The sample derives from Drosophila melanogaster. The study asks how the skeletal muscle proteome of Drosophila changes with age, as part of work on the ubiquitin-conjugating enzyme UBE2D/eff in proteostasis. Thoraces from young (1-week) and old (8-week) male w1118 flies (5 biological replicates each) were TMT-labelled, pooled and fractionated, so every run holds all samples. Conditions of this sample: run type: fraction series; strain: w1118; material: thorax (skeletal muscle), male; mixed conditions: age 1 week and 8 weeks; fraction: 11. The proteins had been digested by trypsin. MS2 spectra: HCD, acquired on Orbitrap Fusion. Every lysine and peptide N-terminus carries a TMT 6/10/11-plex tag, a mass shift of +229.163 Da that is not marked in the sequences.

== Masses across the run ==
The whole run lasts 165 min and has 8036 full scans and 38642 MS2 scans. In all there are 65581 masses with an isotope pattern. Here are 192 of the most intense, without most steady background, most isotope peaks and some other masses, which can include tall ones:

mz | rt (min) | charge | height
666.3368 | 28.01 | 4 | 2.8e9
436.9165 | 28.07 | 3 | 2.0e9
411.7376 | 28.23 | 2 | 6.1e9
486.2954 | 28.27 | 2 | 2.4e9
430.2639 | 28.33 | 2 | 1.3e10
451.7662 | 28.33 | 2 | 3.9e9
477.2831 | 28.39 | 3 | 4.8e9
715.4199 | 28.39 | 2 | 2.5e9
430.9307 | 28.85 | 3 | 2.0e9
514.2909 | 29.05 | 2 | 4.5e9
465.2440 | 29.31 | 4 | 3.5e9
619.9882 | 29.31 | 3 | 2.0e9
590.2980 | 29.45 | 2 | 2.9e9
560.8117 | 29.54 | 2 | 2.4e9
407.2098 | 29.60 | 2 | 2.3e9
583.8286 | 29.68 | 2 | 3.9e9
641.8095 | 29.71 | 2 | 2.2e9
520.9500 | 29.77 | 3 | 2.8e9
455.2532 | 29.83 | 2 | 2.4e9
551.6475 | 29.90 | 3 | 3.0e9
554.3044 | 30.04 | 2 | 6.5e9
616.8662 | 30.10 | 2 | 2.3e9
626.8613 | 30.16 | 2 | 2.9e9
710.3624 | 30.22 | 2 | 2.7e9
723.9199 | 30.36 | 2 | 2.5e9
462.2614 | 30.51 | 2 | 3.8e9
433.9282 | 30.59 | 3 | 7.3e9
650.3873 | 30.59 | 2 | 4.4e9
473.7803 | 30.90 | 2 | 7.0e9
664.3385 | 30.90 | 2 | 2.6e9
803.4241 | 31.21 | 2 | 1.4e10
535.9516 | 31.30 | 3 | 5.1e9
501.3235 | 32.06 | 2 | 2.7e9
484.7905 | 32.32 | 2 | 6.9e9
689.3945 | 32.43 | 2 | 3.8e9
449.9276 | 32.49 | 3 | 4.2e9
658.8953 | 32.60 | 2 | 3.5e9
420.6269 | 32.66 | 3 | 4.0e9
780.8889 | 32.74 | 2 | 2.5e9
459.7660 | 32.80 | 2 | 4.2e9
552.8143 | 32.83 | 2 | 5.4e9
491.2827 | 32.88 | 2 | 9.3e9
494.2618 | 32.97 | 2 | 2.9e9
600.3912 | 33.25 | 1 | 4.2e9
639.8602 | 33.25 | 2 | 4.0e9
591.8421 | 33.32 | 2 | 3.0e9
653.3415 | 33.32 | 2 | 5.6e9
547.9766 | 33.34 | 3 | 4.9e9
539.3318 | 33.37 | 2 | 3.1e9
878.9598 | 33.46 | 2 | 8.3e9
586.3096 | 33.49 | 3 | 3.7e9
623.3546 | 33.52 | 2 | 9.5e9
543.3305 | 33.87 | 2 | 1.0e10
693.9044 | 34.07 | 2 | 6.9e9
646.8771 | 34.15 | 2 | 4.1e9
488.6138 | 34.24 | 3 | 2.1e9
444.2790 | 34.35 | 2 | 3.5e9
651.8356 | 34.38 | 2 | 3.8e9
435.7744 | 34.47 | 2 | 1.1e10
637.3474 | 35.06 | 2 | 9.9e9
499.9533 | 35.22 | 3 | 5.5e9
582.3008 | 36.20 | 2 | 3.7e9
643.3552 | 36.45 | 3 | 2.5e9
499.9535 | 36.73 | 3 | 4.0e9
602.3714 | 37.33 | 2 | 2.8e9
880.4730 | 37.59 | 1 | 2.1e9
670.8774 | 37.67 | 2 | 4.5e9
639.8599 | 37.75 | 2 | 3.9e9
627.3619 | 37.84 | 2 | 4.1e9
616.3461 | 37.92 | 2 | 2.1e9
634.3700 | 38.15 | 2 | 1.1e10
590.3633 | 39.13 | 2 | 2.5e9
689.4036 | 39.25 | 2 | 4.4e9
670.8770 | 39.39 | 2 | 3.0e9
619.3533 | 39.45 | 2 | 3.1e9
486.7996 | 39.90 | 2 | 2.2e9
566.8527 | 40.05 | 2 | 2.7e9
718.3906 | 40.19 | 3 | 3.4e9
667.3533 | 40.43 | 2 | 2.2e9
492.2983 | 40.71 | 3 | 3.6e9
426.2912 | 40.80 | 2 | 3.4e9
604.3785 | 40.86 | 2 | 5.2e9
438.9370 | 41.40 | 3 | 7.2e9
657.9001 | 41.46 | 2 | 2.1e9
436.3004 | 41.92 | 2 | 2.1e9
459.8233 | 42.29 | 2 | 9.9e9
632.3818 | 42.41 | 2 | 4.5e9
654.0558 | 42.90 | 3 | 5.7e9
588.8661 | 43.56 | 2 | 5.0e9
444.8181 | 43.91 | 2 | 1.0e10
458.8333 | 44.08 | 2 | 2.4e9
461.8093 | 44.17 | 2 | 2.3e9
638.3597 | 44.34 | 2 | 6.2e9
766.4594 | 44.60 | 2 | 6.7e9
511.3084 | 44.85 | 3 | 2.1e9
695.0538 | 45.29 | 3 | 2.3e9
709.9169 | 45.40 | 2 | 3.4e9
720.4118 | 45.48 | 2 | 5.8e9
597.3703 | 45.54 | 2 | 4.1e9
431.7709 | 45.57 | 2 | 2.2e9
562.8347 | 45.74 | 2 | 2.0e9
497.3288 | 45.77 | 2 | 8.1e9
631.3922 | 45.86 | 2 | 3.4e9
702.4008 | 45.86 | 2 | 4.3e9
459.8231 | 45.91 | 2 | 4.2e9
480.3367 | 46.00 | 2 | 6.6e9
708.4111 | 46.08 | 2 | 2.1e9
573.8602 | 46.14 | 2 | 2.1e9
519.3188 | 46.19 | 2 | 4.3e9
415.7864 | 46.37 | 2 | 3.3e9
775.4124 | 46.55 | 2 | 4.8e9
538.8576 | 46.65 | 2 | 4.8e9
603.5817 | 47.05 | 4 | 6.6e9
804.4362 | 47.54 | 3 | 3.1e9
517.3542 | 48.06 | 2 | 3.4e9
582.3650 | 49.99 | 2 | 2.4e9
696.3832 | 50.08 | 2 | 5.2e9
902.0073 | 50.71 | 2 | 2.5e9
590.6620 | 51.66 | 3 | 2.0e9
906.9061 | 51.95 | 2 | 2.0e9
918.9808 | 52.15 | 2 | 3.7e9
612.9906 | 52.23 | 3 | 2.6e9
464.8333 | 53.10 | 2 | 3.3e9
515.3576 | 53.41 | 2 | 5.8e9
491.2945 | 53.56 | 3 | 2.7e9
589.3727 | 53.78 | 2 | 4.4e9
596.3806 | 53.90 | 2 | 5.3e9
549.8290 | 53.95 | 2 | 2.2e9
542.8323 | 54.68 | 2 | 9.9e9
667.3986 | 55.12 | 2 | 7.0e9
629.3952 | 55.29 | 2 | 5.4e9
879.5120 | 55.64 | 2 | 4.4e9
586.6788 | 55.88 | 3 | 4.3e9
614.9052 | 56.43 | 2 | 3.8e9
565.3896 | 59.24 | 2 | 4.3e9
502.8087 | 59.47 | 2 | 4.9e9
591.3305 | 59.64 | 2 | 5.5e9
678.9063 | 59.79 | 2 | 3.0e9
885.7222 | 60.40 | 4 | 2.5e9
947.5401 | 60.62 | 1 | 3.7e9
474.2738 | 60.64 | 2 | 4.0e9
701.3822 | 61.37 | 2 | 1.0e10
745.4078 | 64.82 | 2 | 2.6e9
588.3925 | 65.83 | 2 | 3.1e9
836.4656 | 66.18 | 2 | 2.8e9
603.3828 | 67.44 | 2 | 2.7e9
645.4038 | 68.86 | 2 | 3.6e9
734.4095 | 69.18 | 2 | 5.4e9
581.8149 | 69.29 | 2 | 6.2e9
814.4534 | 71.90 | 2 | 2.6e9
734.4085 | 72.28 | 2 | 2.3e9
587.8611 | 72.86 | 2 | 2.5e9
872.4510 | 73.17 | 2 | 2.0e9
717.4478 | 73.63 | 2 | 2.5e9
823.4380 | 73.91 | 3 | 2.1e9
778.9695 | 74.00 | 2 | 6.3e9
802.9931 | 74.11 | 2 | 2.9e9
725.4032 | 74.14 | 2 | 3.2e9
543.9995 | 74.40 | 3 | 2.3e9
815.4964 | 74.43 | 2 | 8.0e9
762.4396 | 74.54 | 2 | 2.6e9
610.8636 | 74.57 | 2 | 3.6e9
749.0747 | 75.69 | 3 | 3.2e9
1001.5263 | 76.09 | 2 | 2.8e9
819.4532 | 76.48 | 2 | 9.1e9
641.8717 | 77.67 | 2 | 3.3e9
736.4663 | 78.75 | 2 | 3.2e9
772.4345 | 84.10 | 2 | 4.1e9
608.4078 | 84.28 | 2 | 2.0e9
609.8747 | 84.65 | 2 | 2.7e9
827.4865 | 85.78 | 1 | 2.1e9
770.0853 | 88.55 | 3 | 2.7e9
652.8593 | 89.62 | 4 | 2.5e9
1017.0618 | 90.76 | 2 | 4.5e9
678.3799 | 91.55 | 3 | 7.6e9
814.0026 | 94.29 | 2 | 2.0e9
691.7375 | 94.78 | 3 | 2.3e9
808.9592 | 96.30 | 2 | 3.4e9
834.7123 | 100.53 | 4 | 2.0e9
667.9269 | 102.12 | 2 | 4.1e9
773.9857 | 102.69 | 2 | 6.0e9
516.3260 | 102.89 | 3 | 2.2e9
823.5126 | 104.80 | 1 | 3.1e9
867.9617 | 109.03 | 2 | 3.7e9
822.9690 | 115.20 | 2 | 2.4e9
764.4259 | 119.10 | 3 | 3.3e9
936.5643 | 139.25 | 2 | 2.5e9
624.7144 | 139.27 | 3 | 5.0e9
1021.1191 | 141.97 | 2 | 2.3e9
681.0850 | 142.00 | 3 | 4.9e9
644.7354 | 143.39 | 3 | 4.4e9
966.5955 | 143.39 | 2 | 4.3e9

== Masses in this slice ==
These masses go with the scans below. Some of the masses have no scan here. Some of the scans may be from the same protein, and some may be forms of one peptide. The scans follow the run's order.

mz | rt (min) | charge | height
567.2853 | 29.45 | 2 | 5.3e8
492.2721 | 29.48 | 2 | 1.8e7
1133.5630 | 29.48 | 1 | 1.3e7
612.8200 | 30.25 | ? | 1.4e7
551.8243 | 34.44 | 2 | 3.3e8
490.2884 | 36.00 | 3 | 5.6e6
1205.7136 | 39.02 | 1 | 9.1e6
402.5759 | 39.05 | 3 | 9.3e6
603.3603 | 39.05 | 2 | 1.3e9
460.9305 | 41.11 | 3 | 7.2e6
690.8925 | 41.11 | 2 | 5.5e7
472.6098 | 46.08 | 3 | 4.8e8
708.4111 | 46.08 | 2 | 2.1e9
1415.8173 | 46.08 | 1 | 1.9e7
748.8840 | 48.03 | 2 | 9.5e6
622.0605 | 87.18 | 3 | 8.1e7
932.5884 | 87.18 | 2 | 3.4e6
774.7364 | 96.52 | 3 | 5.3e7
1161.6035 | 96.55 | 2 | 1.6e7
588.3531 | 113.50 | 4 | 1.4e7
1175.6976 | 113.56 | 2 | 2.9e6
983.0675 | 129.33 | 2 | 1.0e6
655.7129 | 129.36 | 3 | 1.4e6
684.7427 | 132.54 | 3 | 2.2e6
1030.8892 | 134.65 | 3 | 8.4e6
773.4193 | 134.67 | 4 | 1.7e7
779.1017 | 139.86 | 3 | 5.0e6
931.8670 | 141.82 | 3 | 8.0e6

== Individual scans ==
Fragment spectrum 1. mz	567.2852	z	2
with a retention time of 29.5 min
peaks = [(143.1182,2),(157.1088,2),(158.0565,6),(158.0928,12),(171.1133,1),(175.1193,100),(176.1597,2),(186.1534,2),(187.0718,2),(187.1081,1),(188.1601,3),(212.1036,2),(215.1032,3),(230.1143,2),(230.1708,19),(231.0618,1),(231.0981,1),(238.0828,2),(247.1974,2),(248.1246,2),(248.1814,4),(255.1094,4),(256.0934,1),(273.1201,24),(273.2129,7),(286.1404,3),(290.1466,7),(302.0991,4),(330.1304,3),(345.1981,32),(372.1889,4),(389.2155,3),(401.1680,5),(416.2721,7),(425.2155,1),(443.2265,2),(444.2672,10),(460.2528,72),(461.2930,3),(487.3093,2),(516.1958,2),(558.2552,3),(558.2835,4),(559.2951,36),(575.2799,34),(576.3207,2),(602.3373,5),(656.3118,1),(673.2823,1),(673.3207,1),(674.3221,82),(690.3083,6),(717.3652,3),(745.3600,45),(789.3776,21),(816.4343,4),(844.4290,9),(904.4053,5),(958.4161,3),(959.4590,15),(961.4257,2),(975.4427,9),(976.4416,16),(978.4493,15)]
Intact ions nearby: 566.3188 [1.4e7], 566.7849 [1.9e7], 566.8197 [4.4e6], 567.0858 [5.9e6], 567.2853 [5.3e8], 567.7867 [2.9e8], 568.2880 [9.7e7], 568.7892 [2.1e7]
Sequences that fit:
  DVDDAVDR - 0.99
Fragment annotation: y1 175.1193 | b4 674.3221 | y4 460.2528 | b5 745.3600 | b3 559.2951 | y5 575.2799 | b1 345.1981 | y2-17 273.1201 | y7 789.3776 | tag ion 230.1708 | b7 959.4590 | y1-17 158.0928 | b2 444.2672 | b6 844.4290 | y2 290.1466 | a2 416.2721 | y6 690.3083 | internal VDDA 401.1680 | y3-17 372.1889 | precursor-18^2+ 558.2835 | internal DDA 302.0991 | a6 816.4343 | internal VD 215.1032 | a5 717.3652 | y3 389.2155 | internal VDD 330.1304 | internal DAV 286.1404 | y5-17 558.2552 | y4-17 443.2265 | y1-18 157.1088 | internal DA 187.0718 | internal AV-28 143.1182 | internal DD 231.0618 | y6-17 673.2823 | internal VD-28 187.1081 | internal AV 171.1133 | b4-18 656.3118

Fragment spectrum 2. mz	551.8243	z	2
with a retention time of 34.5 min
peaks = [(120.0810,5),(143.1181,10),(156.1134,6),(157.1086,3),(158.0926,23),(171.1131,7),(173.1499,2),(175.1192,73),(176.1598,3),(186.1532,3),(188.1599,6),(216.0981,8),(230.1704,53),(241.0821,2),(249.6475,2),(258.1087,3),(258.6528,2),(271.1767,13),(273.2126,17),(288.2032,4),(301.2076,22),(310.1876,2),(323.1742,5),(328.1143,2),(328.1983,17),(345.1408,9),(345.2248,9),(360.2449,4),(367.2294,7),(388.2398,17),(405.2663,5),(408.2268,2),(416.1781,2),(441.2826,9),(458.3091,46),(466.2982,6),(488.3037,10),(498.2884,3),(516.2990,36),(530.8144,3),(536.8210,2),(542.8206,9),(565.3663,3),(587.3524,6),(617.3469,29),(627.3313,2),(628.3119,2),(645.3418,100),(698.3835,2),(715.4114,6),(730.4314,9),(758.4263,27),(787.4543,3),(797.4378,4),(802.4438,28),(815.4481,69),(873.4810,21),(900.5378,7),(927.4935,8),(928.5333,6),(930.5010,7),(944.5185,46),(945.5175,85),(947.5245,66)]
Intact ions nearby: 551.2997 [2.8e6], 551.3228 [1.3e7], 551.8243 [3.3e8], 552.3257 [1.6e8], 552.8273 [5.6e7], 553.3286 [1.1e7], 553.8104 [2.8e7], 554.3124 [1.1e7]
Sequences that fit:
  ASQELGLR - 0.99
Fragment annotation: b4 645.3418 | y1 175.1192 | b6 815.4481 | tag ion 230.1704 | y4 458.3091 | b3 516.2990 | a4 617.3469 | y7 802.4438 | b5 758.4263 | y1-17 158.0926 | b1 301.2076 | y3-17 328.1983 | b2 388.2398 | a1 273.2126 | y2-17 271.1767 | internal LG-28 143.1181 | a3 488.3037 | precursor-18^2+ 542.8206 | y4-17 441.2826 | y3 345.2248 | internal SQE 345.1408 | a5 730.4314 | internal SQ 216.0981 | a7 900.5378 | internal LG 171.1131 | y6 715.4114 | b7 928.5333 | y5 587.3524 | a2 360.2449 | y2 288.2032 | b6-18 797.4378 | b3-18 498.2884 | internal QE 258.1087 | a6 787.4543 | y1-18 157.1086 | b4-17 628.3119 | y6-17 698.3835 | b4-18 627.3313

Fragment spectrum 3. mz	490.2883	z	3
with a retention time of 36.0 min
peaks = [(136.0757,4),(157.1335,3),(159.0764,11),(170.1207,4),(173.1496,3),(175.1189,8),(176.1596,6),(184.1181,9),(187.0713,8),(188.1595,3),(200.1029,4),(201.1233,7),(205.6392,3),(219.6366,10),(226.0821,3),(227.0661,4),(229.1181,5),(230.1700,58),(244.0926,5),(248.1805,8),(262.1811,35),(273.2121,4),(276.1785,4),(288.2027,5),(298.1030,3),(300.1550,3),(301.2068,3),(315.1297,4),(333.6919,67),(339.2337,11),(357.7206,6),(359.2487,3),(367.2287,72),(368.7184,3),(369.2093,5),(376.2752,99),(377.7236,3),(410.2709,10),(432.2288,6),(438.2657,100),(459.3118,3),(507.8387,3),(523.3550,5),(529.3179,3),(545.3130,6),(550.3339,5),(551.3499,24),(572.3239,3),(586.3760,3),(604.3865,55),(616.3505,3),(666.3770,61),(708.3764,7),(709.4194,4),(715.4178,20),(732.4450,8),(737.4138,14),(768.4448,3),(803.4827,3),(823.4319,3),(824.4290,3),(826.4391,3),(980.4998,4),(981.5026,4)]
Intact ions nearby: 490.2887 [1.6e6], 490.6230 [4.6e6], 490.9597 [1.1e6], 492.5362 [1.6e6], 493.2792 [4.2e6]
Sequences that fit:
  HAIDAQDLK - 0.99
Fragment annotation: b2 438.2657 | y1 376.2752 | b1 367.2287 | b4^2+ 333.6919 | b4 666.3770 | tag ion 230.1700 | y3 604.3865 | b3 551.3499 | y4-17 715.4178 | b5 737.4138 | a1 339.2337 | internal DA-28 159.0764 | b2^2+ 219.6366 | a2 410.2709 | b1^2+ 184.1181 | internal DA 187.0713 | y4 732.4450 | internal ID-28 201.1233 | y4-18^2+ 357.7206 | internal QD 244.0926 | a3 523.3550 | internal ID 229.1181 | b5^2+ 369.2093 | b3^2+ 276.1785 | internal AQ 200.1029 | b7 iso1 981.5026 | internal DAQ 315.1297 | b7 980.4998 | a5 709.4194 | y3-18 586.3760 | y5 803.4827 | internal AID 300.1550 | y1-17 359.2487

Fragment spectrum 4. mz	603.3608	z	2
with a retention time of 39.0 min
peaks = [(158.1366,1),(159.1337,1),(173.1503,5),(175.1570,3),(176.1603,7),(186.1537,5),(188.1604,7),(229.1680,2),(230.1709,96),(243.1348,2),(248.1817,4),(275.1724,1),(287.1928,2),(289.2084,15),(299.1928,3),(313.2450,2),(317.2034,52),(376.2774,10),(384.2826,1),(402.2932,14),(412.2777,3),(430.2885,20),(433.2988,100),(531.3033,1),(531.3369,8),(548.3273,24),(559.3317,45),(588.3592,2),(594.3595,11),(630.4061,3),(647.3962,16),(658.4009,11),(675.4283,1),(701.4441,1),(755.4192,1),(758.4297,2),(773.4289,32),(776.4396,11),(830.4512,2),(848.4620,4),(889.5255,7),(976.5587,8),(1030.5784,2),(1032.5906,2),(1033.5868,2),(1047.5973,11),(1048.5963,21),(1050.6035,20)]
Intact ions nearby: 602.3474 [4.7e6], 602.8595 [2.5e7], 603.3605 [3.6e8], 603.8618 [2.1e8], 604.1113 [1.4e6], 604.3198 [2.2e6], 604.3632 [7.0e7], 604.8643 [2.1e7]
Sequences that fit:
  SIEVDGK - 0.99
Fragment annotation: y2 433.2988 | tag ion 230.1709 | b1 317.2034 | b3 559.3317 | b5 773.4289 | y3 548.3273 | b2 430.2885 | y4 647.3962 | a1 289.2084 | a2 402.2932 | b4 658.4009 | y5 776.4396 | precursor-18^2+ 594.3595 | y1 376.2774 | a3 531.3369 | y6 889.5255 | b2-18 412.2777 | a4 630.4061 | b6 830.4512 | y5-18 758.4297 | internal IE 243.1348 | y3-17 531.3033 | b5-18 755.4192

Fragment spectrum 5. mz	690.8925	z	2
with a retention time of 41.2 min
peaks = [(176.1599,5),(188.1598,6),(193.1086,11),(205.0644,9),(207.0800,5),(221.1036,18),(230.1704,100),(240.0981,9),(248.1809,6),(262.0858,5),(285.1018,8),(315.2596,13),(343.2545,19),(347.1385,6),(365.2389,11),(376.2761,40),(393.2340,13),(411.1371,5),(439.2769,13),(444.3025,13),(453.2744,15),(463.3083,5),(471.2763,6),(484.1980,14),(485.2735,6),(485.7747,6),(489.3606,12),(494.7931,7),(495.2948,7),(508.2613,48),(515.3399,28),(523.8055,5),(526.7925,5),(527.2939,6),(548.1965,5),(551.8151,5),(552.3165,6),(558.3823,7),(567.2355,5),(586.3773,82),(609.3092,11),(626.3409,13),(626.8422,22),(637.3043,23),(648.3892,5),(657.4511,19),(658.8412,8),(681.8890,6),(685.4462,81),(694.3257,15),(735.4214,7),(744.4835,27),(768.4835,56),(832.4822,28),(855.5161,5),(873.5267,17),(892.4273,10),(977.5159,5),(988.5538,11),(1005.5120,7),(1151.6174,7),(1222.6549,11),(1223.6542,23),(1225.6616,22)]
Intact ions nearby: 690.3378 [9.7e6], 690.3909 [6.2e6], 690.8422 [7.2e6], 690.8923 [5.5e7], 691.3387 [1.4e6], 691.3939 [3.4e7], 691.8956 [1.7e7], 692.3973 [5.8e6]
Sequences that fit:
  YDEGPTLK - 0.99
Fragment annotation: tag ion 230.1704 | b2 508.2613 | y1 376.2761 | y5 744.4835 | b3 637.3043 | y6 873.5267 | b4 694.3257 | b1 393.2340 | y2 489.3606 | a3 609.3092 | a1 365.2389 | y7 988.5538 | b6 892.4273 | b7 1005.5120 | y7-18^2+ 485.7747 | precursor-18^2+ 681.8890 | y6-18 855.5161 | a7 977.5159

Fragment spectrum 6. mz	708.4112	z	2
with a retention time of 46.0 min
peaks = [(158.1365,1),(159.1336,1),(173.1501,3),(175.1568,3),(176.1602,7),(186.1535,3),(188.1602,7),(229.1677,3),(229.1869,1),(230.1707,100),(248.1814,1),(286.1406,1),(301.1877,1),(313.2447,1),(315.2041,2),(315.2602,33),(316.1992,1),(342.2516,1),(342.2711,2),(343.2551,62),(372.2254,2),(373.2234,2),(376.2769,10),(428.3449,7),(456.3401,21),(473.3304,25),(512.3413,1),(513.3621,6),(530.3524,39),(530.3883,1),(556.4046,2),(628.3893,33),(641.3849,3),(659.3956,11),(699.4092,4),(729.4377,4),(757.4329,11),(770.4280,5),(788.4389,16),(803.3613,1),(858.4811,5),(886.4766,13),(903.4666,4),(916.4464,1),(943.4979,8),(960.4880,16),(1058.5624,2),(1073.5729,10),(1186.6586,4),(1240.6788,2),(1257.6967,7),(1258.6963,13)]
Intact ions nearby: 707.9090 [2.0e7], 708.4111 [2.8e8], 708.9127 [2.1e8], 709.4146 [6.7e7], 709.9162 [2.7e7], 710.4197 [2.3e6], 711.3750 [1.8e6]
Sequences that fit:
  LIGDEEGPK - 0.99
Fragment annotation: tag ion 230.1707 | b1 343.2551 | y3 530.3524 | b4 628.3893 | a1 315.2602 | y2 473.3304 | b2 456.3401 | y5 788.4389 | y7 960.4880 | b6 886.4766 | y4 659.3956 | b5 757.4329 | y8 1073.5729 | y1 376.2769 | b7 943.4979 | a2 428.3449 | b3 513.3621 | y5-18 770.4280 | a6 858.4811 | a5 729.4377 | precursor-18^2+ 699.4092 | y6 903.4666 | y4-18 641.3849 | y3-18 512.3413 | internal IGD 286.1406

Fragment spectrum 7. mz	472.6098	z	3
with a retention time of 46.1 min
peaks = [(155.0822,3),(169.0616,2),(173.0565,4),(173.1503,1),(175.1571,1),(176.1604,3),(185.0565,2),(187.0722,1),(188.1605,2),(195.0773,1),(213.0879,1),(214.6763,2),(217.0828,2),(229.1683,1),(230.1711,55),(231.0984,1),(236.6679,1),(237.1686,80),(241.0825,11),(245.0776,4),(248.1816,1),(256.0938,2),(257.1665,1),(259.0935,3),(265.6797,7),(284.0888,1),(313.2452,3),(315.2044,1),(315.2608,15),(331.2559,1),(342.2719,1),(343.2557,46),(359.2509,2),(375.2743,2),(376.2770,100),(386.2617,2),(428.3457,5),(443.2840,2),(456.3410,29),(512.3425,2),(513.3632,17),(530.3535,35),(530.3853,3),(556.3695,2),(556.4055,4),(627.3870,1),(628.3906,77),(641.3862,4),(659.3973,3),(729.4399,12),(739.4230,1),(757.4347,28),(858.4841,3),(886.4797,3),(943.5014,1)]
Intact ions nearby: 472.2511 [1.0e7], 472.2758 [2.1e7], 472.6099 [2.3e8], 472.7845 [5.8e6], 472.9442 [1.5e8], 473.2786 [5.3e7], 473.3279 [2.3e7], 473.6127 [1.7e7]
Same neutral mass as scan 6, at another charge and at about the same time. Shared peaks include that scan's b3, b4, b5, b6, b7, y1, y3 and y4.
Sequences that fit:
  LIGDEEGPK - 0.99
Fragment annotation: y1 376.2770 | y2^2+ 237.1686 | b4 628.3906 | tag ion 230.1711 | b1 343.2557 | y3 530.3535 | b2 456.3410 | b5 757.4347 | b3 513.3632 | a1 315.2608 | a5 729.4399 | internal EE-18 241.0825 | y3^2+ 265.6797 | a2 428.3457 | y4-18 641.3862 | internal GD 173.0565 | internal DE 245.0776 | internal EE 259.0935 | internal GP 155.0822 | b6 886.4797 | y4 659.3973 | a6 858.4841 | internal EG-18 169.0616 | y1-17 359.2509 | y3-18 512.3425 | internal DE-28 217.0828 | b7 943.5014 | y3-17^2+ 257.1665 | internal EG 187.0722 | b5-18 739.4230 | internal EE-28 231.0984

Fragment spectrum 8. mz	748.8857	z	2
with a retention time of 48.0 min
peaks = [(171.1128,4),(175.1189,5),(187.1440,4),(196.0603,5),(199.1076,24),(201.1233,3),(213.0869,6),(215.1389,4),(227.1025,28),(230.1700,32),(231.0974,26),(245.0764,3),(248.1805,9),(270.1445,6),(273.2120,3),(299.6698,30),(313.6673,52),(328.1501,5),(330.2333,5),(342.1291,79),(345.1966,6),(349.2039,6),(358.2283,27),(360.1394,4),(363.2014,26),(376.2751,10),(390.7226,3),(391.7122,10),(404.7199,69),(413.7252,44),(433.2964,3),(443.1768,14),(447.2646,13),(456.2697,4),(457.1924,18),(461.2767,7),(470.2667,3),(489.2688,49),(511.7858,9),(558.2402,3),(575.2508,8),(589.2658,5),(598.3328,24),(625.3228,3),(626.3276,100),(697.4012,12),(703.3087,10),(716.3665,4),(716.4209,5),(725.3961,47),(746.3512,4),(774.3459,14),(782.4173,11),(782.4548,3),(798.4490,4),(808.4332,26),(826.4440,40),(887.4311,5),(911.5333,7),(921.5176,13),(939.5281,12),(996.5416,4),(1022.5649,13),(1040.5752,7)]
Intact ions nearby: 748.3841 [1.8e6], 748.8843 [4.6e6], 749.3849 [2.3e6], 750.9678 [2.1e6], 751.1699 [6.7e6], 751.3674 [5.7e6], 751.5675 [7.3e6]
Sequences that fit:
  QMHVTITPEDP - 0.99
Fragment annotation: b3 626.3276 | y3-18 342.1291 | b5-18^2+ 404.7199 | b2 489.2688 | b4 725.3961 | b5^2+ 413.7252 | b5 826.4440 | tag ion 230.1700 | internal PE 227.1025 | b1 358.2283 | y2 231.0974 | b5-18 808.4332 | internal TP 199.1076 | a3 598.3328 | y4 457.1924 | internal TPED 443.1768 | b7-18 1022.5649 | b6-18 921.5176 | b6 939.5281 | a4 697.4012 | b7-18^2+ 511.7858 | a6 911.5333 | a2 461.2767 | b7 1040.5752 | y2-18 213.0869 | a1 330.2333 | internal TPE 328.1501 | y3 360.1394 | internal TI-28 187.1440 | internal TP-28 171.1128 | internal TI 215.1389 | a5 798.4490 | internal VT 201.1233 | b6^2+ 470.2667 | y5 558.2402 | internal ED 245.0764 | b9-17^2+ 625.3228

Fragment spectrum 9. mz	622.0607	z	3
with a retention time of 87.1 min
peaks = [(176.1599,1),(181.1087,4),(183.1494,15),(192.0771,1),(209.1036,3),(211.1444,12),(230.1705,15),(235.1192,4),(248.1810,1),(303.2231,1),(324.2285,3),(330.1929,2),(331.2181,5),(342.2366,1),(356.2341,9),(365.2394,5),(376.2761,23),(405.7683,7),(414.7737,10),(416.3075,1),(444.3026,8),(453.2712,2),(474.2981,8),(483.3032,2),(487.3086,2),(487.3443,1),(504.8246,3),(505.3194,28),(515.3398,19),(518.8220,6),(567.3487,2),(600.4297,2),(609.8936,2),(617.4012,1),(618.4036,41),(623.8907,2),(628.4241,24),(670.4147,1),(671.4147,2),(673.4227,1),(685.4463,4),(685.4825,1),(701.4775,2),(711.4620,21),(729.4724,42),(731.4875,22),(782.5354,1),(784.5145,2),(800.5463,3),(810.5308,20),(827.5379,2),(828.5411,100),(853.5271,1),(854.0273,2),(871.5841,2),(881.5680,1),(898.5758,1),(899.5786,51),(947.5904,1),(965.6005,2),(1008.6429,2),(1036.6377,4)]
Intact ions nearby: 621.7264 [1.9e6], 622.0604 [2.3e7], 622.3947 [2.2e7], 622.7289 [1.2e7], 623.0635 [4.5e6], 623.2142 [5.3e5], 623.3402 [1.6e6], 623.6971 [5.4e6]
Sequences that fit:
  TIALTVAHPLLEK - 0.99
Fragment annotation: b6 828.5411 | b7 899.5786 | b5 729.4724 | y3 618.4036 | y2 505.3194 | b4 628.4241 | y1 376.2761 | y4 731.4875 | b5-18 711.4620 | b6-18 810.5308 | b3 515.3398 | tag ion 230.1705 | internal PL-28 183.1494 | internal PL 211.1444 | y5^2+ 414.7737 | b2 444.3026 | y6-18^2+ 474.2981 | y5-18^2+ 405.7683 | b8^2+ 518.8220 | b1 331.2181 | internal HP 235.1192 | internal AH-28 181.1087 | b8 1036.6377 | internal AH 209.1036 | a6 800.5463 | internal PLL 324.2285 | y2-18 487.3086 | y6 965.6005 | y6^2+ 483.3032 | b10^2+ 623.8907 | a5 701.4775 | a8 1008.6429 | a7 871.5841 | b9^2+ 567.3487 | a4 600.4297 | internal PLLE 453.2712 | a2 416.3075 | b7-18 881.5680 | y6-18 947.5904 | a3 487.3443 | a1 303.2231

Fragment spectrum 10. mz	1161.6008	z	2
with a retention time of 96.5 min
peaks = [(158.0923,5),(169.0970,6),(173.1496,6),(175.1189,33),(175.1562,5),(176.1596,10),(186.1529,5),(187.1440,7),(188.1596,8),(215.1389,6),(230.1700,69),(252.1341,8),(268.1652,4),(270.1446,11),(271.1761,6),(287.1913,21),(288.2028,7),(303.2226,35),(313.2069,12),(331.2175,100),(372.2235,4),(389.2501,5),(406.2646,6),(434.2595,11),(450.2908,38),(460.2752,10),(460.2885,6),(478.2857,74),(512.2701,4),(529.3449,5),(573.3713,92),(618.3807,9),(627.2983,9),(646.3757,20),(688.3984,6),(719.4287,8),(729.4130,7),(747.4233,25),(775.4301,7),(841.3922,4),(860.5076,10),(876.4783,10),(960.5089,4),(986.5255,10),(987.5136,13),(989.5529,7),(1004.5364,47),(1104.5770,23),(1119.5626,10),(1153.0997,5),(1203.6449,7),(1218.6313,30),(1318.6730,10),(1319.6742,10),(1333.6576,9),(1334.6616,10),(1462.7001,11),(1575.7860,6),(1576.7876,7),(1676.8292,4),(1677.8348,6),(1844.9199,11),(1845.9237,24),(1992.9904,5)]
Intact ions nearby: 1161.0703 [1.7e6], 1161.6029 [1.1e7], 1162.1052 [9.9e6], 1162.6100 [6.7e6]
Sequences that fit:
  TFPATIEDVDQTSDLATLR - 0.99
Fragment annotation: b1 331.2175 | y5 573.3713 | b2 478.2857 | tag ion 230.1700 | y9 1004.5364 | a2 450.2908 | a1 303.2226 | y1 175.1189 | y11 1218.6313 | b5 747.4233 | y17 iso1 1845.9237 | b8 1104.5770 | b4 646.3757 | y9-17 987.5136 | y17 1844.9199 | y13 1462.7001 | internal PAT 270.1446 | y9-18 986.5255 | y10 1119.5626 | y12 iso1 1334.6616 | b2-18 460.2752 | b10 iso1 1319.6742 | y8 876.4783 | b10 1318.6730 | b6 860.5076 | internal PATIED 627.2983 | a4 618.3807 | y12 1333.6576 | internal PAT-18 252.1341 | a5 719.4287 | y2 288.2028 | internal TI-28 187.1440 | b7 989.5529 | y14 iso1 1576.7876 | b5-18 729.4130 | y7 775.4301 | b9 1203.6449 | y15 iso1 1677.8348 | y4 460.2885 | internal TI 215.1389 | y14 1575.7860 | y6 688.3984 | y2-17 271.1761 | internal PA 169.0970 | y3 389.2501 | precursor-17^2+ 1153.0997 | y1-17 158.0923 | y15 1676.8292 | y3-17 372.2235 | internal PATIE 512.2701

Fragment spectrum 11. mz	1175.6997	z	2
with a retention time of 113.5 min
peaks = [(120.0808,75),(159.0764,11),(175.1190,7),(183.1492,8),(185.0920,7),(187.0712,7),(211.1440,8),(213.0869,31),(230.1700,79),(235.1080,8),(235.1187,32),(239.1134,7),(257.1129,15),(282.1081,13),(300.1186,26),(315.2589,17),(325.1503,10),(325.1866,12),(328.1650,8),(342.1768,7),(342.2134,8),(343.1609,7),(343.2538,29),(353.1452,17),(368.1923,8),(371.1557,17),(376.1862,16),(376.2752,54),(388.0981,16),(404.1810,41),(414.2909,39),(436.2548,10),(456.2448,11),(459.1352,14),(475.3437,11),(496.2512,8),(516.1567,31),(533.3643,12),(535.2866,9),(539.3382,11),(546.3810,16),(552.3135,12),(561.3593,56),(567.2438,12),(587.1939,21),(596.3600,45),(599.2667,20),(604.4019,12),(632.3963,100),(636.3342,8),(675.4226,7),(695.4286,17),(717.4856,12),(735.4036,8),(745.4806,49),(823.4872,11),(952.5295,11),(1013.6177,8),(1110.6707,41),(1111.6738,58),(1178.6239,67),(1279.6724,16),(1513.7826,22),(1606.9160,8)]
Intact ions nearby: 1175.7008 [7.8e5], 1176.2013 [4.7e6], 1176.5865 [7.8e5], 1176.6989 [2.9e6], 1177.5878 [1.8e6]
Sequences that fit:
  IAFAIPAAQQPPLQEAVK - 0.99
Fragment annotation: b4 632.3963 | tag ion 230.1700 | immonium F 120.0808 | b3 561.3593 | y1 376.2752 | b5 745.4806 | y8 1110.6707 | b2 414.2909 | b1 343.2538 | a1 315.2589 | y3 546.3810 | a4 604.4019 | a3 533.3643 | a5 717.4856 | y2 475.3437 | internal QPPL 436.2548 | internal PAAQ 368.1923 | internal PPLQEA 636.3342 | y7 1013.6177 | internal PAAQQ 496.2512 | y4 675.4226

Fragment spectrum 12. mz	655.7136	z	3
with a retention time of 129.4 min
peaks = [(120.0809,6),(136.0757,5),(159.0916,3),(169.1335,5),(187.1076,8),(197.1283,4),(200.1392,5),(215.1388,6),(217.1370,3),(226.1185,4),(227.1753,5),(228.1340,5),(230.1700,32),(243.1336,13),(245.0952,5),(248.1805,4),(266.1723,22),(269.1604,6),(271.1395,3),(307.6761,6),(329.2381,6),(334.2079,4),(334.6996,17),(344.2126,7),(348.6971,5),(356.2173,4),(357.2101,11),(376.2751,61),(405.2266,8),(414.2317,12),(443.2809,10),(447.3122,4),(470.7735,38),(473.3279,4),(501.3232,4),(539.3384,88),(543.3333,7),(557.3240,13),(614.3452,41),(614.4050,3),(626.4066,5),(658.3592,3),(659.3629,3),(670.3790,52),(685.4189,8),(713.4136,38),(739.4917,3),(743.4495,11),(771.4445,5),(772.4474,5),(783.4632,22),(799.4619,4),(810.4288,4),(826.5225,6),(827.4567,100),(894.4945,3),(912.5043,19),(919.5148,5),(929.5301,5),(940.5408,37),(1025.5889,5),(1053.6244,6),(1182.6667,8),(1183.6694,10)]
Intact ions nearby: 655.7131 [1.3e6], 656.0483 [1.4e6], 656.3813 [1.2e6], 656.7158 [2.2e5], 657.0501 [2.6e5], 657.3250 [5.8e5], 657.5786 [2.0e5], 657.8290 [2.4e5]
Sequences that fit:
  NVNGVNLLELMYK - 0.99
Fragment annotation: b6 827.4567 | y2 539.3384 | y1 376.2751 | y3 670.3790 | b4 614.3452 | b5 713.4136 | b7 940.5408 | tag ion 230.1700 | y4 783.4632 | y5 912.5043 | internal LE 243.1336 | b3 557.3240 | b9 iso1 1183.6694 | b2 443.2809 | a5 685.4189 | b9 1182.6667 | b1 344.2126 | internal LE-28 215.1388 | b8 1053.6244 | y6 1025.5889 | internal NL-28 200.1392 | internal NL 228.1340 | immonium Y 136.0757 | internal LL 227.1753 | a6 799.4619 | internal LLE 356.2173 | b6-17 810.4288 | y5-18 894.4945 | internal VNG 271.1395

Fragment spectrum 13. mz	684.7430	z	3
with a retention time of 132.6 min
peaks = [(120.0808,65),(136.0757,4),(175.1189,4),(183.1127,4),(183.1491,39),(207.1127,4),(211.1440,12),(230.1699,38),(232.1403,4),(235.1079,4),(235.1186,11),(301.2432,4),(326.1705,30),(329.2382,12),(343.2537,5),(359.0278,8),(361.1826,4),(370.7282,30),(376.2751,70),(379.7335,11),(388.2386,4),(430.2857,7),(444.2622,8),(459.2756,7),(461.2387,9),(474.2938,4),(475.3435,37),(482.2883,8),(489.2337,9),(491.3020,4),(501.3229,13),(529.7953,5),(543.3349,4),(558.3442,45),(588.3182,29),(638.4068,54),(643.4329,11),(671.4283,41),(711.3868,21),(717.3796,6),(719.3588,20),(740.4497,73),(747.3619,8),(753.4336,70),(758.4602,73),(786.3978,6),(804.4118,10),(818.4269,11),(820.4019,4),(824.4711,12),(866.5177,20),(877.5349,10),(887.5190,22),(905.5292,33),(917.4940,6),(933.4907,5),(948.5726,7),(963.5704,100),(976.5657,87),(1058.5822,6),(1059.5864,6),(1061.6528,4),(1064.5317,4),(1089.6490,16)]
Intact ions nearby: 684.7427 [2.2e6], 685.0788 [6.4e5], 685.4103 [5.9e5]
Sequences that fit:
  VTAGISFAIPIDYVK - 0.99
Fragment annotation: y6 963.5704 | b8 976.5657 | b6-18 740.4497 | b6 758.4602 | y1 376.2751 | y4 753.4336 | immonium F 120.0808 | y3 638.4068 | b4 558.3442 | b5 671.4283 | internal IP-28 183.1491 | tag ion 230.1699 | y2 475.3435 | b7 905.5292 | internal PID 326.1705 | b7-18 887.5190 | y5 866.5177 | b9 1089.6490 | b3 501.3229 | internal IP 211.1440 | b1 329.2382 | a5 643.4329 | a7 877.5349 | internal PIDY 489.2337 | y6^2+ 482.2883 | b2 430.2857 | a8 948.5726 | internal SF 235.1079 | immonium Y 136.0757 | internal SF-28 207.1127 | a1 301.2432 | a9 1061.6528

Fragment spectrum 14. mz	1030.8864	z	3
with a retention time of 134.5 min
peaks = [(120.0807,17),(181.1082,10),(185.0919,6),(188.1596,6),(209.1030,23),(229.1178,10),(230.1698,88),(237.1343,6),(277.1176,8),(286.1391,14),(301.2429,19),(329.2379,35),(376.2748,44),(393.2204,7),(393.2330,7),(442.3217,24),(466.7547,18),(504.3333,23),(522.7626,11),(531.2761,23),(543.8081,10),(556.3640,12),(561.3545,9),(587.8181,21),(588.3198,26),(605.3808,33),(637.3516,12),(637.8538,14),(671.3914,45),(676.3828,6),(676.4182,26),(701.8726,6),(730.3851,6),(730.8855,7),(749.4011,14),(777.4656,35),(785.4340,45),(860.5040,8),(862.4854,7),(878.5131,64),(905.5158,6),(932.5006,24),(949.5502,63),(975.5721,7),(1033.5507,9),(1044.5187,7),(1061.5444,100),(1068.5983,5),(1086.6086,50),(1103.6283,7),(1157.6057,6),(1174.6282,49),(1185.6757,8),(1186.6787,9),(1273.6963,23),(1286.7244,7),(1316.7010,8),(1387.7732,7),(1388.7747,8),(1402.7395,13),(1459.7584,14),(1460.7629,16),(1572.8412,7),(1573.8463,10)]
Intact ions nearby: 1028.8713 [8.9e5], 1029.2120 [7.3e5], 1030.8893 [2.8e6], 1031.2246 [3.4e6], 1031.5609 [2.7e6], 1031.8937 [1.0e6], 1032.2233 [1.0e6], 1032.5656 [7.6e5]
Sequences that fit:
  VINDNFEIVEGLMTTVHATTATQK - 0.99
Fragment annotation: b7 1061.5444 | tag ion 230.1698 | y6 878.5131 | y7 949.5502 | y8 1086.6086 | b8 1174.6282 | b4 671.3914 | b5 785.4340 | y1 376.2748 | b1 329.2379 | y5 777.4656 | y3 605.3808 | y4 676.4182 | b6 932.5006 | b2 442.3217 | internal HA 209.1030 | b9 1273.6963 | y2 504.3333 | a1 301.2429 | immonium F 120.0807 | b11 iso1 1460.7629 | b11 1459.7584 | internal VEG 286.1391 | b10 1402.7395 | b3 556.3640 | internal VE 229.1178 | internal HA-28 181.1082 | b12 iso1 1573.8463 | y8^2+ 543.8081 | a7 1033.5507 | y9 iso1 1186.6787 | y9 1185.6757 | y6-18 860.5040 | internal FE 277.1176 | y11 iso1 1388.7747 | b12 1572.8412 | y10 1286.7244 | y11 1387.7732 | b7-17 1044.5187 | internal VH 237.1343 | b19^2+ 1157.6057 | y8-18 1068.5983

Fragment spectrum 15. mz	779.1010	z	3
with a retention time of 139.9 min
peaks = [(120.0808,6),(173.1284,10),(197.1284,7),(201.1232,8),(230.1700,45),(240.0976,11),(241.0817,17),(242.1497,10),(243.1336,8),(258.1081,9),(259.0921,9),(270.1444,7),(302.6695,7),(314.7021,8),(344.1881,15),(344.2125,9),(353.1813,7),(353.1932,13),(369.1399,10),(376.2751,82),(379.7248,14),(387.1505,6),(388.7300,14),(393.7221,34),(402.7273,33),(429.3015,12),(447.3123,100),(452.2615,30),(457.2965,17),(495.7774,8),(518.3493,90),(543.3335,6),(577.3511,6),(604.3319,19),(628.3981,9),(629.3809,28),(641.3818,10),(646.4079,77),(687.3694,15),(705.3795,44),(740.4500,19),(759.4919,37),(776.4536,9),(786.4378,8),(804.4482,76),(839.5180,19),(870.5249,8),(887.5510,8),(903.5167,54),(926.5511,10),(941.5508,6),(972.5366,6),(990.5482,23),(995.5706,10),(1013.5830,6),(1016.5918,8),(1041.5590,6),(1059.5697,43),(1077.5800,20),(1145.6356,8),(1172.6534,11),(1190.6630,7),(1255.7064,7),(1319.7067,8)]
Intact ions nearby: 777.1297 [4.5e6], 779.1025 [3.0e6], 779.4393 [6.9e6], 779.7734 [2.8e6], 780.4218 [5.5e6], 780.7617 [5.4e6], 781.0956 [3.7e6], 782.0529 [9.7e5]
Sequences that fit:
  NIM(ox)TVVSSIEEQLQAAK - 0.99
Fragment annotation: y2 447.3123 | y3 518.3493 | y1 376.2751 | y4 646.4079 | b5 804.4482 | b6 903.5167 | tag ion 230.1700 | b4 705.3795 | b8-18 1059.5697 | y5 759.4919 | y4-17 629.3809 | b7 990.5482 | b8 1077.5800 | b6-64 839.5180 | b5-64 740.4500 | b3 604.3319 | b2 457.2965 | internal EE-18 241.0817 | b4-18 687.3694 | a2 429.3015 | b9-18 1172.6534 | internal EQ-18 240.0976 | internal TV-28 173.1284 | internal EEQ-18 369.1399 | b7-64 926.5511 | b4-64 641.3818 | internal QL 242.1497 | internal EQ 258.1081 | b1 344.2125 | a5 776.4536 | y4-18 628.3981 | internal EE 259.0921 | internal IE 243.1336 | b10 1319.7067 | y6 887.5510 | internal TV 201.1232 | y6-17 870.5249 | y7 1016.5918 | b5-18 786.4378 | y8 1145.6356 | b9 1190.6630 | b10-64 1255.7064 | b7-18 972.5366 | internal EEQ 387.1505 | b8-64 1013.5830

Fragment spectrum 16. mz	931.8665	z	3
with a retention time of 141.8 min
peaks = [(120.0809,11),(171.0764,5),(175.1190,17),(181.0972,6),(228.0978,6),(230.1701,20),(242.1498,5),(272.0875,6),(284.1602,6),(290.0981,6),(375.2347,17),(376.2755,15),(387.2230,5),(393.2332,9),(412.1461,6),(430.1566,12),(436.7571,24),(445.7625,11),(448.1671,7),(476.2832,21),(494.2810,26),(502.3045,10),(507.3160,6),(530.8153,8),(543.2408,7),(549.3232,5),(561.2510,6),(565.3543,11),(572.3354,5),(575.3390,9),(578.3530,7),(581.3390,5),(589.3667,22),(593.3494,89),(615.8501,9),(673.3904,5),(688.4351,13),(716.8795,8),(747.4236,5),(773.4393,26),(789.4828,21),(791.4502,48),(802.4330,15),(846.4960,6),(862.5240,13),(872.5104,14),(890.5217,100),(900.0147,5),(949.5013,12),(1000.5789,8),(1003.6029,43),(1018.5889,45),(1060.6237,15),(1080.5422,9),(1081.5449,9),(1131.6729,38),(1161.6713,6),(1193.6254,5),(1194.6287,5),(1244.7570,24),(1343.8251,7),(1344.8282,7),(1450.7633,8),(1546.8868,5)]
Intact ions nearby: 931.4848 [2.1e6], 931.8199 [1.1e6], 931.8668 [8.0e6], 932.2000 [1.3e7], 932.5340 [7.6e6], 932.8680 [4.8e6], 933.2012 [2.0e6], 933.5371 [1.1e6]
Sequences that fit:
  YTVPTVLGTSSDVLLQTTVLTSLR - 0.85
  YTVPTVLGTSSDVLLTQTVLTSLR - 0.10
Two adjacent residues could be the other way round.
Fragment annotation (first sequence): b6 890.5217 | b3 593.3494 | b5 791.4502 | y9 1018.5889 | b7 1003.6029 | y10 1131.6729 | y14^2+ 773.4393 | b2 494.2810 | y11 1244.7570 | y5 589.3667 | y7 789.4828 | y4 476.2832 | tag ion 230.1701 | y3 375.2347 | y1 175.1190 | b8 1060.6237 | b6-18 872.5104 | y6 688.4351 | a6 862.5240 | a3 565.3543 | b1 393.2332 | b3-18 575.3390 | y9-18 1000.5789 | b12 1450.7633 | y12 iso1 1344.8282 | y12 1343.8251 | internal SSD 290.0981 | b9 1161.6713 | internal SSD-18 272.0875 | y5-17 572.3354 | internal LQ 242.1498
Likely interfering peptide: LAMQEFM(ox)ILPTGATSFTEAMK [z=3] - y1 376.2755 | y2 507.3160 | y3 578.3530 | b4 673.3904 | b5 802.4330 | b6 949.5013

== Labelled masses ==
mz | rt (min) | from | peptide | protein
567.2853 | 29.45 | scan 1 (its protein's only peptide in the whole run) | DVDDAVDR | LD30995p (Q9VI64) (rests on one peptide)
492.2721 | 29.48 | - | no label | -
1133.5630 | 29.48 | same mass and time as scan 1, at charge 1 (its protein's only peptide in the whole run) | DVDDAVDR | LD30995p (Q9VI64) (rests on one peptide)
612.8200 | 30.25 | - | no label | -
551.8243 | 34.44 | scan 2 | ASQELGLR | HtrA2
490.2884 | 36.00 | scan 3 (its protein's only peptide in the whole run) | HAIDAQDLK | MIP05648p1 (K4NCP9) (rests on one peptide)
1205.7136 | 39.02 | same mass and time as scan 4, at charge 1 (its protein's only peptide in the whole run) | SIEVDGK | Rab11-RB (rests on one peptide)
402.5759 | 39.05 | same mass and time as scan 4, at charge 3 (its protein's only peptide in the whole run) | SIEVDGK | Rab11-RB (rests on one peptide)
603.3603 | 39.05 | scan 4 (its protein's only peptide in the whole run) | SIEVDGK | Rab11-RB (rests on one peptide)
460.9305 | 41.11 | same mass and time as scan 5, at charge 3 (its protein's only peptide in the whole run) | YDEGPTLK | Gnpnat (rests on one peptide)
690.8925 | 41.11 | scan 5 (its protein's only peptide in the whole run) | YDEGPTLK | Gnpnat (rests on one peptide)
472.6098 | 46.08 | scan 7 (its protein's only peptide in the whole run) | LIGDEEGPK | Fundc1 (rests on one peptide)
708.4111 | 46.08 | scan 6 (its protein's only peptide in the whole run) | LIGDEEGPK | Fundc1 (rests on one peptide)
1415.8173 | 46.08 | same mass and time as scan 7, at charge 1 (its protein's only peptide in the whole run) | LIGDEEGPK | Fundc1 (rests on one peptide)
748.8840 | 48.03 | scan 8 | QMHVTITPEDP | HtrA2
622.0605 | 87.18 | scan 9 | TIALTVAHPLLEK | Apoltp
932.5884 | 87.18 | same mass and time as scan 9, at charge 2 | TIALTVAHPLLEK | Apoltp
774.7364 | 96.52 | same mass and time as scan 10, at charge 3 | TFPATIEDVDQTSDLATLR | HtrA2
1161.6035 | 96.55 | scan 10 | TFPATIEDVDQTSDLATLR | HtrA2
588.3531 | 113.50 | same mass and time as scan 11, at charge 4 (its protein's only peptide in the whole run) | IAFAIPAAQQPPLQEAVK | LD36566p (Q7K0S8) (rests on one peptide)
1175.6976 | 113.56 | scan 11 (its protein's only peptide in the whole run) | IAFAIPAAQQPPLQEAVK | LD36566p (Q7K0S8) (rests on one peptide)
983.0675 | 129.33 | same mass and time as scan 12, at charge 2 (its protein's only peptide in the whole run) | NVNGVNLLELMYK | dnk (rests on one peptide)
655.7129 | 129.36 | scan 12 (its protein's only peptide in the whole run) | NVNGVNLLELMYK | dnk (rests on one peptide)
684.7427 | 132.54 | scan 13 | VTAGISFAIPIDYVK | HtrA2
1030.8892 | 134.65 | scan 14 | VINDNFEIVEGLMTTVHATTATQK | Gapdh1 (or a close relative)
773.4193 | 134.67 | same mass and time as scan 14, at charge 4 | VINDNFEIVEGLMTTVHATTATQK | Gapdh1 (or a close relative)
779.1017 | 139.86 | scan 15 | NIM(ox)TVVSSIEEQLQAAK | Apoltp
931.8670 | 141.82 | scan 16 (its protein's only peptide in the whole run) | YTVPTVLGTSSDVLLQTTVLTSLR | cv-d (rests on one peptide)

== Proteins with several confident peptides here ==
- Scans 2, 8, 10 and 13: 4 peptides of Serine protease HTRA2, mitochondrial (HtrA2, Q9VFJ3). These scans cover residues 176-194, 241-248, 285-299 and 412-422 of its 422 residues.
- Scans 9 and 15: 2 peptides of Apolipoprotein lipid transfer particle (Apoltp, Q7KTG2). These scans cover residues 3059-3071 and 4062-4078 of its 4333 residues.